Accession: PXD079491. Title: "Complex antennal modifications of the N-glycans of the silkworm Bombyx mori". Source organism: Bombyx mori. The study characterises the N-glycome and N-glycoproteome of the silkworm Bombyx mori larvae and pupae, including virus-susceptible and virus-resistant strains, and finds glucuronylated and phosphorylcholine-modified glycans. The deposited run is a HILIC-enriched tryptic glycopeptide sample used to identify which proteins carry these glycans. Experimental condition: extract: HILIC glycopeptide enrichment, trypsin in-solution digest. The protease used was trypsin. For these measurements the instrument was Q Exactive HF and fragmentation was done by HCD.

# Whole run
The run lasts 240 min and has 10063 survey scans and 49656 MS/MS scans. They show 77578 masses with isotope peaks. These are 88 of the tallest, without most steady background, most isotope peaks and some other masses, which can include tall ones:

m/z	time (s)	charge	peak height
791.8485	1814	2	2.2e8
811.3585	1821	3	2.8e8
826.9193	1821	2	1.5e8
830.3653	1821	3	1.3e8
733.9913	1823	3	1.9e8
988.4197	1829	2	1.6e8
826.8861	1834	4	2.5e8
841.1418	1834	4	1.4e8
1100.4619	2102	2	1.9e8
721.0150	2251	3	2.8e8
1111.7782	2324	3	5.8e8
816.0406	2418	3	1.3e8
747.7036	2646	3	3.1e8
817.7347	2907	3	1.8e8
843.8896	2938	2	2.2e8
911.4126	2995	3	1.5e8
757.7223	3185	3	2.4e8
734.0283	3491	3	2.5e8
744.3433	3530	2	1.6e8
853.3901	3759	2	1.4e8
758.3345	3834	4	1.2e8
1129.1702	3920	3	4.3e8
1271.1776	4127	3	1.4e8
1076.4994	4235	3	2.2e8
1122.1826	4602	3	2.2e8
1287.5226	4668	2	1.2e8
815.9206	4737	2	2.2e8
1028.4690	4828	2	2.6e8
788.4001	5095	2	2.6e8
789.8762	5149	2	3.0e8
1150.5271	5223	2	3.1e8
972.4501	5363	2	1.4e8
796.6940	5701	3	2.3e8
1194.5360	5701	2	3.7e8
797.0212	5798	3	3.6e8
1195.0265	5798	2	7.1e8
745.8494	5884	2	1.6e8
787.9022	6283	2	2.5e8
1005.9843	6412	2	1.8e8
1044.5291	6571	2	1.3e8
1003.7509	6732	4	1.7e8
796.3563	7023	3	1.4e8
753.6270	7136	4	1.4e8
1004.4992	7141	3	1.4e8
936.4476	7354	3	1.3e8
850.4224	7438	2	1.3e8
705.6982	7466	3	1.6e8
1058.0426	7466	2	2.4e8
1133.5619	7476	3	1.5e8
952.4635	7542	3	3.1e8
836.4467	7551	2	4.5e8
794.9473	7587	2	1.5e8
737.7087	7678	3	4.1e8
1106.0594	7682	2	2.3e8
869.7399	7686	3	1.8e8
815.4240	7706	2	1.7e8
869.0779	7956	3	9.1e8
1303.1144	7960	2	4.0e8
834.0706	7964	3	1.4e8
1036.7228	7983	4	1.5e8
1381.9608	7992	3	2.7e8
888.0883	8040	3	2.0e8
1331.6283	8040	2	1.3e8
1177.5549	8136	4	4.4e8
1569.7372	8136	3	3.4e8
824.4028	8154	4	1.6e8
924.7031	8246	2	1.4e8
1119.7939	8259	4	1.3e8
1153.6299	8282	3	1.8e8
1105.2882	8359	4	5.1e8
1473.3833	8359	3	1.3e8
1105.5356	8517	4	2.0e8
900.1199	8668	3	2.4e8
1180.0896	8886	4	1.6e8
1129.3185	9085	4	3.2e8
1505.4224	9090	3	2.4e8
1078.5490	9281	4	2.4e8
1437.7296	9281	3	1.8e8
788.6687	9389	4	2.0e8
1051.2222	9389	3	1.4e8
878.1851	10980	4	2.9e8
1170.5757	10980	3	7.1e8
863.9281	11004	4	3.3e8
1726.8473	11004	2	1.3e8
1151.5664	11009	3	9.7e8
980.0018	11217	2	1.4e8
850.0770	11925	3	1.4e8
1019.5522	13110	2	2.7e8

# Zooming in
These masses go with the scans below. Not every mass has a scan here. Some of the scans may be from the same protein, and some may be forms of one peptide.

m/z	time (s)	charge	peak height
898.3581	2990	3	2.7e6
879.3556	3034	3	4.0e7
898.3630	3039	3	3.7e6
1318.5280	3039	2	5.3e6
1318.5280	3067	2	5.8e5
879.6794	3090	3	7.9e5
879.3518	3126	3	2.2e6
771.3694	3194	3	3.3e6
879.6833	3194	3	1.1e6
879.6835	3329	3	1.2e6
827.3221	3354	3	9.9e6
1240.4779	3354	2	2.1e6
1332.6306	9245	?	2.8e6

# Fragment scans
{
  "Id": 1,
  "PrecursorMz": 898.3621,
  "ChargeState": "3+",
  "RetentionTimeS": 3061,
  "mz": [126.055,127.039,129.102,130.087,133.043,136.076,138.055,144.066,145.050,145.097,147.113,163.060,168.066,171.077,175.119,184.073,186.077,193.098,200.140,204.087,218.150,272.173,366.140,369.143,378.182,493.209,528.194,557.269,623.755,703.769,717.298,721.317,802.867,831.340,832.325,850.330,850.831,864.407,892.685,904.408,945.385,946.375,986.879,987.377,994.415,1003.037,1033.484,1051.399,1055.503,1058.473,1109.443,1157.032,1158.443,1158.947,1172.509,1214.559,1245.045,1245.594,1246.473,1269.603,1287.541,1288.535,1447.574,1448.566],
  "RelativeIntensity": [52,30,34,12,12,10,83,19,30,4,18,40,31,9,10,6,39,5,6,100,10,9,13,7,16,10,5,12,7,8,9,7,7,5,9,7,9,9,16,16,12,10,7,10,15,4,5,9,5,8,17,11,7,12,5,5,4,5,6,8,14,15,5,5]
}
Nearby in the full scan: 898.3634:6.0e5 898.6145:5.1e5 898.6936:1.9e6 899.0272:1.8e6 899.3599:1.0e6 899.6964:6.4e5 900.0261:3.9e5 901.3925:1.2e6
Assigned peaks: 129.10 (y1-H2O); 130.09 (y1-NH3); 133.04 (C(cam) immonium); 147.11 (y1); 200.14 (y2-H2O); 218.15 (y2); 378.18 (y3); 493.21 (y4); 557.27 (b4); 623.76 (y11^2); 703.77 (y12^2); 717.30 (b5); 721.32 (y6); 831.34 (b6); 850.33 (b13^2); 850.83 (b13^2 13C); 892.69 (prec-NH3^3); 945.39 (b7); 986.88 (b16^2); 987.38 (b16^2 13C); 994.42 (y9); 1051.40 (b17^2); 1058.47 (b8); 1109.44 (y10); 1158.44 (b19^2); 1158.95 (b19^2 13C); 1172.51 (b9); 1287.54 (b10); 1288.54 (b10 13C); 1447.57 (b11); 1448.57 (b11 13C)
Candidate sequences: {"(cam)-RDEVC(cam)NNINDC(cam)HDGTDEVDC(cam)AK": 0.30, "RD(cam)EVC(cam)NNINDC(cam)HDGTDEVDC(cam)AK": 0.15, "RDE(cam)VC(cam)NNINDC(cam)HDGTDEVDC(cam)AK": 0.15}
Localization is not certain.

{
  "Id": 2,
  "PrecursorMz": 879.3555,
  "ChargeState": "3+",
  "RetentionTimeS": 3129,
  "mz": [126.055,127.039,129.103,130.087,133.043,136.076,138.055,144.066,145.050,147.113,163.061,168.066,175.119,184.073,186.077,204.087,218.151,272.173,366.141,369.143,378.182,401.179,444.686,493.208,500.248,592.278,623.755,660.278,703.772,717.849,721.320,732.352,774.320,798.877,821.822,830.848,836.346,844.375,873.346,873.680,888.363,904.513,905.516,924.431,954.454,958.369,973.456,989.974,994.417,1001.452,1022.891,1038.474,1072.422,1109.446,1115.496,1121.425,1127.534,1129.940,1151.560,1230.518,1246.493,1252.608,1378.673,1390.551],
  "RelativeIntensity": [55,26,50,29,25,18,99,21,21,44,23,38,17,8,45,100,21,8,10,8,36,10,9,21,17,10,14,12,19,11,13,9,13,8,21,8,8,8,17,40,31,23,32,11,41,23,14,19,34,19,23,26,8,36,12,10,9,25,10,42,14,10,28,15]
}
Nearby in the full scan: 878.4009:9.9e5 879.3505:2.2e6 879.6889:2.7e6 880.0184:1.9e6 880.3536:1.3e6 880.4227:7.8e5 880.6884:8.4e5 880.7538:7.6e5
Assigned peaks: 129.10 (y1-H2O); 130.09 (y1-NH3); 133.04 (C(cam) immonium); 147.11 (y1); 218.15 (y2); 378.18 (y3); 401.18 (b3); 444.69 (b7^2); 493.21 (y4); 500.25 (b4); 592.28 (y5); 623.76 (y11^2); 660.28 (b5); 703.77 (y12^2); 721.32 (y6); 774.32 (b6); 821.82 (b13^2); 836.35 (y7); 873.35 (prec-H2O^3); 873.68 (prec-NH3^3); 888.36 (b7); 958.37 (b16^2); 973.46 (a8); 994.42 (y9); 1001.45 (b8); 1022.89 (b17^2); 1072.42 (b18^2); 1109.45 (y10); 1115.50 (b9); 1121.43 (b19-NH3^2); 1129.94 (b19^2); 1230.52 (b10); 1246.49 (y11); 1390.55 (b11)
Candidate sequences: {"RDEVC(cam)NNINDC(cam)HDGTDEVDC(cam)AK": 0.99}

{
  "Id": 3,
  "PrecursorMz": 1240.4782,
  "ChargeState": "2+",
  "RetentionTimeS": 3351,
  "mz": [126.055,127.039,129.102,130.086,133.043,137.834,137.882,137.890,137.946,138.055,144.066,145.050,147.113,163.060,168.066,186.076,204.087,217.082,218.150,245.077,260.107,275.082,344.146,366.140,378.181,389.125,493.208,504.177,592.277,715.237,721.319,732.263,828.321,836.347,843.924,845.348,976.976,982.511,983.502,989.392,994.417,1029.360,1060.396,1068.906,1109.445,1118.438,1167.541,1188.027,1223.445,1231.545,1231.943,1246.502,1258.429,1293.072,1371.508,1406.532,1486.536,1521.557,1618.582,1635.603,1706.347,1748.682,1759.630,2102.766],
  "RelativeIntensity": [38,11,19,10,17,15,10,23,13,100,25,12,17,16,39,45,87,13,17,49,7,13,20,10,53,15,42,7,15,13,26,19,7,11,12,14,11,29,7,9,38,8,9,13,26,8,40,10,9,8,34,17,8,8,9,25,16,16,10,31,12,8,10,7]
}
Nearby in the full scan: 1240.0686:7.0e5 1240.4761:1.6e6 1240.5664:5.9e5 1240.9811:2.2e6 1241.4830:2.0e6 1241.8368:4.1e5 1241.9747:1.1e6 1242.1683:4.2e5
Relative to scan 2, the neutral mass is about 156.10 Da lighter. Shared peaks include scan 2's y3, y4, y5, y6, y7, y9, y10 and y11. Shifted by that mass: that scan's b3 to 245.08 (b2 here), b4 to 344.15 (b3 here), b5 to 504.18 (b4 here), b7 to 732.26 (b6 here), b8 to 845.35 (b7 here).
Assigned peaks: 129.10 (y1-H2O); 130.09 (y1-NH3); 133.04 (C(cam) immonium); 147.11 (y1); 217.08 (a2); 218.15 (y2); 245.08 (b2); 260.11 (VC(cam) internal); 275.08 (C(cam)N internal); 344.15 (b3); 378.18 (y3); 389.13 (C(cam)NN internal); 493.21 (y4); 504.18 (b4); 592.28 (y5); 715.24 (b6-NH3); 721.32 (y6); 732.26 (b6); 828.32 (b7-NH3); 836.35 (y7); 845.35 (b7); 994.42 (y9); 1060.40 (y18-NH3^2); 1068.91 (y18^2); 1109.45 (y10); 1118.44 (y19^2); 1246.50 (y11); 1371.51 (b11); 1406.53 (y12); 1486.54 (b12); 1521.56 (y13); 1618.58 (y14-NH3); 1635.60 (y14); 1748.68 (y15); 1759.63 (b15); 2102.77 (b18)
Candidate sequences: {"DEVC(cam)NNINDC(cam)HDGTDEVDC(cam)AK": 0.99}

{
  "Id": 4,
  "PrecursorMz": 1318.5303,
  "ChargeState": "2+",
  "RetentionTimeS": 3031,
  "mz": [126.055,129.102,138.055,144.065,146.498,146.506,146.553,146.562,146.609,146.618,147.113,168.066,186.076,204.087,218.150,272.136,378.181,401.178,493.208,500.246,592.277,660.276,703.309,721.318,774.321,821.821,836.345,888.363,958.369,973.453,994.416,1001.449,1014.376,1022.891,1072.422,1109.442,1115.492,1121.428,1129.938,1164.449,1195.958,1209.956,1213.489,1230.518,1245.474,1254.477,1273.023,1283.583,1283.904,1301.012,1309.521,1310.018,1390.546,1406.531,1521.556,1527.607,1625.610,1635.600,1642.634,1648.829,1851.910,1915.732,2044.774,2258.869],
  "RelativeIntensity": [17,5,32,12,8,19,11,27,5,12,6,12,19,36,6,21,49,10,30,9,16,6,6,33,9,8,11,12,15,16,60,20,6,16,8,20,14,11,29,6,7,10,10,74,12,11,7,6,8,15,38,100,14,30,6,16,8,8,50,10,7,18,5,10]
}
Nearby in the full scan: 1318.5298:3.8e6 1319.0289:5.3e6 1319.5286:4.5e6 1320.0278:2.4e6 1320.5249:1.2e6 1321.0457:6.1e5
The same neutral mass as scan 2, in a different charge state, but 2 min earlier. The peaks in common include scan 2's y2, y3, y4, y5, y6, y7, y9 and y10.
Assigned peaks: 129.10 (y1-H2O); 147.11 (y1); 218.15 (y2); 272.14 (b2); 378.18 (y3); 401.18 (b3); 493.21 (y4); 500.25 (b4); 592.28 (y5); 660.28 (b5); 703.31 (y6-H2O); 721.32 (y6); 774.32 (b6); 821.82 (b13^2); 836.35 (y7); 888.36 (b7); 958.37 (b16^2); 973.45 (a8); 994.42 (y9); 1001.45 (b8); 1014.38 (b17-NH3^2); 1022.89 (b17^2); 1072.42 (b18^2); 1109.44 (y10); 1115.49 (b9); 1121.43 (b19-NH3^2); 1129.94 (b19^2); 1209.96 (b20^2); 1213.49 (b10-NH3); 1230.52 (b10); 1245.47 (b21^2); 1309.52 (prec-H2O^2); 1310.02 (prec-NH3^2); 1390.55 (b11); 1406.53 (y12); 1521.56 (y13); 1527.61 (b12); 1625.61 (b13-NH3); 1635.60 (y14); 1642.63 (b13); 1915.73 (b16); 2044.77 (b17); 2258.87 (b19)
Candidate sequences: {"RDEVC(cam)NNINDC(cam)HDGTDEVDC(cam)AK": 0.99}

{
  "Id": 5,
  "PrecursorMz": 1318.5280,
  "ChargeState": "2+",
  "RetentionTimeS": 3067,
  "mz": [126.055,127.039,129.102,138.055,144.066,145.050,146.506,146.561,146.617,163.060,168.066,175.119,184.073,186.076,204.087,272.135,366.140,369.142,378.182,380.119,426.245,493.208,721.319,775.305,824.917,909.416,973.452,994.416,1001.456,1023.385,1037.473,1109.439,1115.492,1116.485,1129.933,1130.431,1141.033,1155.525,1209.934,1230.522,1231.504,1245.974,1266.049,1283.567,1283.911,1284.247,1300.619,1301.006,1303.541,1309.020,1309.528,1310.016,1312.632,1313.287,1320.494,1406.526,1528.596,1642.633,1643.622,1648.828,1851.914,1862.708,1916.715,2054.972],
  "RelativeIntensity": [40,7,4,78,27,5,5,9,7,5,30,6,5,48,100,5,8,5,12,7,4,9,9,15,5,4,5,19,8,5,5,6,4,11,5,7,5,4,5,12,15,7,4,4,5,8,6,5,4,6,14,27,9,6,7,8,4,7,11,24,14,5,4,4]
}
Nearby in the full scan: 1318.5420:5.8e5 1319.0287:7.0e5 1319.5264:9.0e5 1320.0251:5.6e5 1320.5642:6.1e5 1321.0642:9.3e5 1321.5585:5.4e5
Same neutral mass as scan 2, at another charge. Recurring here: that scan's b9, b10, b19^2, y3, y4, y6, y9 and y10.
Assigned peaks: 129.10 (y1-H2O); 272.14 (b2); 378.18 (y3); 493.21 (y4); 721.32 (y6); 973.45 (a8); 994.42 (y9); 1001.46 (b8); 1109.44 (y10); 1115.49 (b9); 1129.93 (b19^2); 1130.43 (b19^2 13C); 1209.93 (b20^2); 1230.52 (b10); 1309.53 (prec-H2O^2); 1310.02 (prec-NH3^2); 1406.53 (y12); 1642.63 (b13); 1862.71 (y16)
Candidate sequences: {"RDEVC(cam)NNINDC(cam)HDGTDEVDC(cam)AK": 0.99}

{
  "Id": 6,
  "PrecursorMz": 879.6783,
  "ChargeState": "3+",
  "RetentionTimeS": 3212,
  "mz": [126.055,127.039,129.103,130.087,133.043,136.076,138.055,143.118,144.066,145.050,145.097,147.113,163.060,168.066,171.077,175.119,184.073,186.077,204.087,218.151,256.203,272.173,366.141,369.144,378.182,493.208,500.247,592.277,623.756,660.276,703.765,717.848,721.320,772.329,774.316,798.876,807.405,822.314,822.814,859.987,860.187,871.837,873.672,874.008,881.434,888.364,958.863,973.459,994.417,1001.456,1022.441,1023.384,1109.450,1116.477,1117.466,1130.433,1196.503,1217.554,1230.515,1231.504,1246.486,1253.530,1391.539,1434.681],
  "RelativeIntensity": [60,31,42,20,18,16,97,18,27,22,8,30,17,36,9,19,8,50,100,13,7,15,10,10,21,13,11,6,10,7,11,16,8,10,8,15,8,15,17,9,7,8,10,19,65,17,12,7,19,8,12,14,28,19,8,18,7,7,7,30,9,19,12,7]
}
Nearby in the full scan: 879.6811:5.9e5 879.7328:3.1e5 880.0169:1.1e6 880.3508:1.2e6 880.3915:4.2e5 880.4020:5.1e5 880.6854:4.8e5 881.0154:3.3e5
Compared with scan 4, the neutral mass is about 0.97 Da heavier. The peaks in common include scan 4's y1, y2, y3, y4, y5, y6, y9 and y10. Shifted by that mass, divided by the ion's charge: scan 4's b9 to 1116.48, b10 to 1231.50, b11 to 1391.54, b13^2 to 822.31, b16^2 to 958.86.
Assigned peaks: 129.10 (y1-H2O); 130.09 (y1-NH3); 133.04 (C(cam) immonium); 147.11 (y1); 218.15 (y2); 378.18 (y3); 493.21 (y4); 500.25 (b4); 592.28 (y5); 623.76 (y11^2); 660.28 (b5); 703.77 (y12^2); 721.32 (y6); 774.32 (b6); 822.31 (b13^2); 822.81 (b13^2 13C); 873.67 (prec-H2O^3); 874.01 (prec-NH3^3); 888.36 (b7); 958.86 (b16^2); 973.46 (a8); 994.42 (y9); 1001.46 (b8); 1023.38 (b17^2); 1109.45 (y10); 1116.48 (b9); 1130.43 (b19^2); 1231.50 (b10); 1391.54 (b11)
Candidate sequences: {"RDEVC(cam)NNIN(deam)DC(cam)HDGTDEVDC(cam)AK": 0.99}

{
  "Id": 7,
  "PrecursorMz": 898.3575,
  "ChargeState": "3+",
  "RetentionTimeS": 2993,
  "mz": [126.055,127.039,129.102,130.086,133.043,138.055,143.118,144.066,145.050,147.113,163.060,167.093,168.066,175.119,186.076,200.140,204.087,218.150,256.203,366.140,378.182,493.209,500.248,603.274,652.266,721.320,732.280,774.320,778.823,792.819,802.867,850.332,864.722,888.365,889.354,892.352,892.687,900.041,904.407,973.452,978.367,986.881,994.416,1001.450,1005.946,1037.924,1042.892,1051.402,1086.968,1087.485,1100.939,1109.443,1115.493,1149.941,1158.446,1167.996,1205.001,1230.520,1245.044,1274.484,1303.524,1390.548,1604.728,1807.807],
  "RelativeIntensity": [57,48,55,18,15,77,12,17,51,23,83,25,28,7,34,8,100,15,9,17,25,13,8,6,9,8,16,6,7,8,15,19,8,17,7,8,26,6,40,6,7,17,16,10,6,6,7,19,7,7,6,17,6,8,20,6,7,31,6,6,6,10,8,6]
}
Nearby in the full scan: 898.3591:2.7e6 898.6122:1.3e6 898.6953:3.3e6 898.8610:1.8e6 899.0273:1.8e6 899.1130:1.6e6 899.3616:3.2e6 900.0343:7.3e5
Compared with scan 4, this peptide measures about 57.00 Da heavier. Shared peaks include scan 4's b11, y1, y2, y3, y4, y6, y9 and y10. Moved by the same mass, divided by the ion's charge: that scan's b13^2 to 850.33, b16^2 to 986.88, b17^2 to 1051.40, b18^2 to 1100.94, b19^2 to 1158.45.
Assigned peaks: 129.10 (y1-H2O); 130.09 (y1-NH3); 133.04 (C(cam) immonium); 147.11 (y1); 200.14 (y2-H2O); 218.15 (y2); 378.18 (y3); 493.21 (y4); 500.25 (b4); 652.27 (y11^2); 721.32 (y6); 732.28 (y12^2); 774.32 (b6); 792.82 (b12^2); 850.33 (b13^2); 888.37 (b7); 892.35 (prec-H2O^3); 892.69 (prec-NH3^3); 973.45 (a8); 978.37 (b16-NH3^2); 986.88 (b16^2); 994.42 (y9); 1001.45 (b8); 1042.89 (b17-NH3^2); 1051.40 (b17^2); 1100.94 (b18^2); 1109.44 (y10); 1115.49 (b9); 1149.94 (b19-NH3^2); 1158.45 (b19^2); 1230.52 (b10); 1303.52 (y11); 1390.55 (b11)
Candidate sequences: {"RDEVC(cam)NNINDC(cam)H(cam)DGTDEVDC(cam)AK": 0.90}

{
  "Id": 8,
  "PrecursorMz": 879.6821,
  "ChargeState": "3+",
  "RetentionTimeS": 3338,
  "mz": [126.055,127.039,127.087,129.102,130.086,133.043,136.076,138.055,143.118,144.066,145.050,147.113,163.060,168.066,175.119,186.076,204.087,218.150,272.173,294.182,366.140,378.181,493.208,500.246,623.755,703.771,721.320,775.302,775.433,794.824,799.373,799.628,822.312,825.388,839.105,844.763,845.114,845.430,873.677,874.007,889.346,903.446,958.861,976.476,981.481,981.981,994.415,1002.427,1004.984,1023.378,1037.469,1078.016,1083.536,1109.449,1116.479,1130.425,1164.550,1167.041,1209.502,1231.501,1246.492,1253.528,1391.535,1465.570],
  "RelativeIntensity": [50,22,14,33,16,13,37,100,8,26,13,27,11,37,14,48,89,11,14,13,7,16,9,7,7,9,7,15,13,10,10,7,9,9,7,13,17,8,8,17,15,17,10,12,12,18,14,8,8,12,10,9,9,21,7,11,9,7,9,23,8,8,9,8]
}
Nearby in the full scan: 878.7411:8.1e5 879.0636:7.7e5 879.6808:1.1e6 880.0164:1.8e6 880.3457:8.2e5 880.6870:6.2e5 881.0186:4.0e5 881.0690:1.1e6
Same precursor as scan 6, but 2 min later. A modification may sit on another residue here, which would move the fragments between the two sites. Shared peaks include that scan's y2, y3, y4, y6, y9, y10, y11^2 and y12^2.
Assigned peaks: 129.10 (y1-H2O); 130.09 (y1-NH3); 133.04 (C(cam) immonium); 147.11 (y1); 218.15 (y2); 378.18 (y3); 493.21 (y4); 500.25 (b4); 623.76 (y11^2); 703.77 (y12^2); 721.32 (y6); 775.30 (b6); 822.31 (b13^2); 873.68 (prec-H2O^3); 874.01 (prec-NH3^3); 889.35 (b7); 958.86 (b16^2); 994.42 (y9); 1002.43 (b8); 1023.38 (b17^2); 1109.45 (y10); 1116.48 (b9); 1130.43 (b19^2); 1231.50 (b10); 1246.49 (y11); 1391.54 (b11)
Candidate sequences: {"RDEVC(cam)N(deam)NINDC(cam)HDGTDEVDC(cam)AK": 0.95}

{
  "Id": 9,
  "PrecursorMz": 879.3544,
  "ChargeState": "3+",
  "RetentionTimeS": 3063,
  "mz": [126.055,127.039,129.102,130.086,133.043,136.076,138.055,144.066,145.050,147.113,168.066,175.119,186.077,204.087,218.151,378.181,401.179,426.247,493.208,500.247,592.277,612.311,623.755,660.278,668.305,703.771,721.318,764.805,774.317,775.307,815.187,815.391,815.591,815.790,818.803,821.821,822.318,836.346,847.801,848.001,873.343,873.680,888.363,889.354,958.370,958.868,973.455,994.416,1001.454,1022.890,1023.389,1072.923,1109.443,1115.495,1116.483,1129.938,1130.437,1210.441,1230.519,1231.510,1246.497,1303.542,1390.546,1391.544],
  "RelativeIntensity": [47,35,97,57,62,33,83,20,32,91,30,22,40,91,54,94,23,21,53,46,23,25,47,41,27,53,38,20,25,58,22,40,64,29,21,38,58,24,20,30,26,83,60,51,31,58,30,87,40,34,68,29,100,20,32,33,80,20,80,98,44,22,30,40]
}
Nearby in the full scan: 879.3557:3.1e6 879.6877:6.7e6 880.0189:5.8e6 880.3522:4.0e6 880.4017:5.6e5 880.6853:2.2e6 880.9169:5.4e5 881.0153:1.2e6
Same neutral mass as scan 5, in a different charge state and at about the same time. Shared peaks include scan 5's b9, b10, b19^2, y3, y4, y6, y9 and y10.
Assigned peaks: 129.10 (y1-H2O); 130.09 (y1-NH3); 133.04 (C(cam) immonium); 147.11 (y1); 218.15 (y2); 378.18 (y3); 401.18 (b3); 493.21 (y4); 500.25 (b4); 592.28 (y5); 623.76 (y11^2); 660.28 (b5); 703.77 (y12^2); 721.32 (y6); 774.32 (b6); 821.82 (b13^2); 822.32 (b13^2 13C); 836.35 (y7); 873.34 (prec-H2O^3); 873.68 (prec-NH3^3); 888.36 (b7); 958.37 (b16^2); 958.87 (b16^2 13C); 973.46 (a8); 994.42 (y9); 1001.45 (b8); 1022.89 (b17^2); 1023.39 (b17^2 13C); 1109.44 (y10); 1115.50 (b9); 1129.94 (b19^2); 1130.44 (b19^2 13C); 1230.52 (b10); 1246.50 (y11); 1390.55 (b11); 1391.54 (b11 13C)
Candidate sequences: {"RDEVC(cam)NNINDC(cam)HDGTDEVDC(cam)AK": 0.99}

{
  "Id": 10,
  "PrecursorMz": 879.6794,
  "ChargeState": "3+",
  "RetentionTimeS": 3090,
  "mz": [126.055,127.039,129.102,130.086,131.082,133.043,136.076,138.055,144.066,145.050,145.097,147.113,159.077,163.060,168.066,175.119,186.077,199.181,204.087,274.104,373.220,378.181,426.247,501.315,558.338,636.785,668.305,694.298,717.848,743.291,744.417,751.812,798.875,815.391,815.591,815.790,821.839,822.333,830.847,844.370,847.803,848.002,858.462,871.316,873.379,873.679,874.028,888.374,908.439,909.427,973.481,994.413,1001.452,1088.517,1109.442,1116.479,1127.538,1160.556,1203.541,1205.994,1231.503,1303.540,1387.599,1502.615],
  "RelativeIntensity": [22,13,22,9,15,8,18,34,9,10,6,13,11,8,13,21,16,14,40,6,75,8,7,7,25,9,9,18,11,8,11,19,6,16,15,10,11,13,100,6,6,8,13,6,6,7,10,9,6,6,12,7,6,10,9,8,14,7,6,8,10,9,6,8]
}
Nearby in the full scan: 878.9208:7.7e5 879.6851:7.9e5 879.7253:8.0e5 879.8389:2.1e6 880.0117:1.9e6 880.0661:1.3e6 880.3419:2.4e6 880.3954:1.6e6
The same precursor as scan 6, but 2 min earlier. Shared peaks include that scan's b7, b8, b9, b10, y1, y3, y9 and y10.
Assigned peaks: 129.10 (y1-H2O); 130.09 (y1-NH3); 133.04 (C(cam) immonium); 147.11 (y1); 378.18 (y3); 873.68 (prec-H2O^3); 888.37 (b7); 994.41 (y9); 1001.45 (b8); 1109.44 (y10); 1116.48 (b9); 1231.50 (b10)
Candidate sequences: {"RDEVC(cam)NNIN(deam)DC(cam)HDGTDEVDC(cam)AK": 0.90}

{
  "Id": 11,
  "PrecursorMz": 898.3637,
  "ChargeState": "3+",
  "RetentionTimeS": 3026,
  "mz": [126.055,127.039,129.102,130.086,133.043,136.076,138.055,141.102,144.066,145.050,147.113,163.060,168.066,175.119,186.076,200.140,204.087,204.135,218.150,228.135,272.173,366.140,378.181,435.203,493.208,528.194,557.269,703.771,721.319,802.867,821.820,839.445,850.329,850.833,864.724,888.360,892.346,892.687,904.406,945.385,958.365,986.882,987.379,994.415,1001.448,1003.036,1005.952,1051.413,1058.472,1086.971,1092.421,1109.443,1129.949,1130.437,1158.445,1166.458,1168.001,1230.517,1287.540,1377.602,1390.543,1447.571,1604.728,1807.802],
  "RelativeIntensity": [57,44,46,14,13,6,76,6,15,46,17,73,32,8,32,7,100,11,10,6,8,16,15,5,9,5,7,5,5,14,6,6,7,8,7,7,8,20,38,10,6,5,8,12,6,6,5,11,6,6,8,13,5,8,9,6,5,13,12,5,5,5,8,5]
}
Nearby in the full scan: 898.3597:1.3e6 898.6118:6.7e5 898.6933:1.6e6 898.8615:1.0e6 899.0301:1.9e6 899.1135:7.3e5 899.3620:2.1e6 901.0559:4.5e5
Assigned peaks: 129.10 (y1-H2O); 130.09 (y1-NH3); 133.04 (C(cam) immonium); 147.11 (y1); 200.14 (y2-H2O); 218.15 (y2); 378.18 (y3); 493.21 (y4); 557.27 (b4); 703.77 (y12^2); 721.32 (y6); 850.33 (b13^2); 850.83 (b13^2 13C); 892.69 (prec-NH3^3); 945.39 (b7); 986.88 (b16^2); 987.38 (b16^2 13C); 994.42 (y9); 1058.47 (b8); 1092.42 (y10-NH3); 1109.44 (y10); 1158.45 (b19^2); 1287.54 (b10); 1447.57 (b11)
Candidate sequences: {"(cam)-RDEVC(cam)NNINDC(cam)HDGTDEVDC(cam)AK": 0.45, "RD(cam)EVC(cam)NNINDC(cam)HDGTDEVDC(cam)AK": 0.15, "RDE(cam)VC(cam)NNINDC(cam)HDGTDEVDC(cam)AK": 0.10}
Localization is not certain.

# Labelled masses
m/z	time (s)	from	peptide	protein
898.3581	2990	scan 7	RDEVC(cam)NNINDC(cam)H(cam)DGTDEVDC(cam)AK	Hemolin (A0A8R2R6D9)
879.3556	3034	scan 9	RDEVC(cam)NNINDC(cam)HDGTDEVDC(cam)AK	Hemolin (A0A8R2R6D9)
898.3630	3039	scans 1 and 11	(cam)-RDEVC(cam)NNINDC(cam)HDGTDEVDC(cam)AK (only a guess)	Hemolin (A0A8R2R6D9), if the peptide is right
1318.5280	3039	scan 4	RDEVC(cam)NNINDC(cam)HDGTDEVDC(cam)AK	Hemolin (A0A8R2R6D9)
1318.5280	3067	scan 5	RDEVC(cam)NNINDC(cam)HDGTDEVDC(cam)AK	Hemolin (A0A8R2R6D9)
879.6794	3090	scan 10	RDEVC(cam)NNIN(deam)DC(cam)HDGTDEVDC(cam)AK	Hemolin (A0A8R2R6D9)
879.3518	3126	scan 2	RDEVC(cam)NNINDC(cam)HDGTDEVDC(cam)AK	Hemolin (A0A8R2R6D9)
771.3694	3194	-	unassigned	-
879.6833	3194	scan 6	RDEVC(cam)NNIN(deam)DC(cam)HDGTDEVDC(cam)AK	Hemolin (A0A8R2R6D9)
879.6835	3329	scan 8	RDEVC(cam)N(deam)NINDC(cam)HDGTDEVDC(cam)AK	Hemolin (A0A8R2R6D9)
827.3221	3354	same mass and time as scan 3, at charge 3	DEVC(cam)NNINDC(cam)HDGTDEVDC(cam)AK	Hemolin (A0A8R2R6D9)
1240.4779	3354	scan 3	DEVC(cam)NNINDC(cam)HDGTDEVDC(cam)AK	Hemolin (A0A8R2R6D9)
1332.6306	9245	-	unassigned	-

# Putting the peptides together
- Scans 2, 3, 4, 5, 6, 7, 8, 9 and 10: 2 peptides of Hemolin (A0A8R2R6D9). These scans cover residues 337-358 of its 4079 residues. Scans 1 and 11 may belong here too.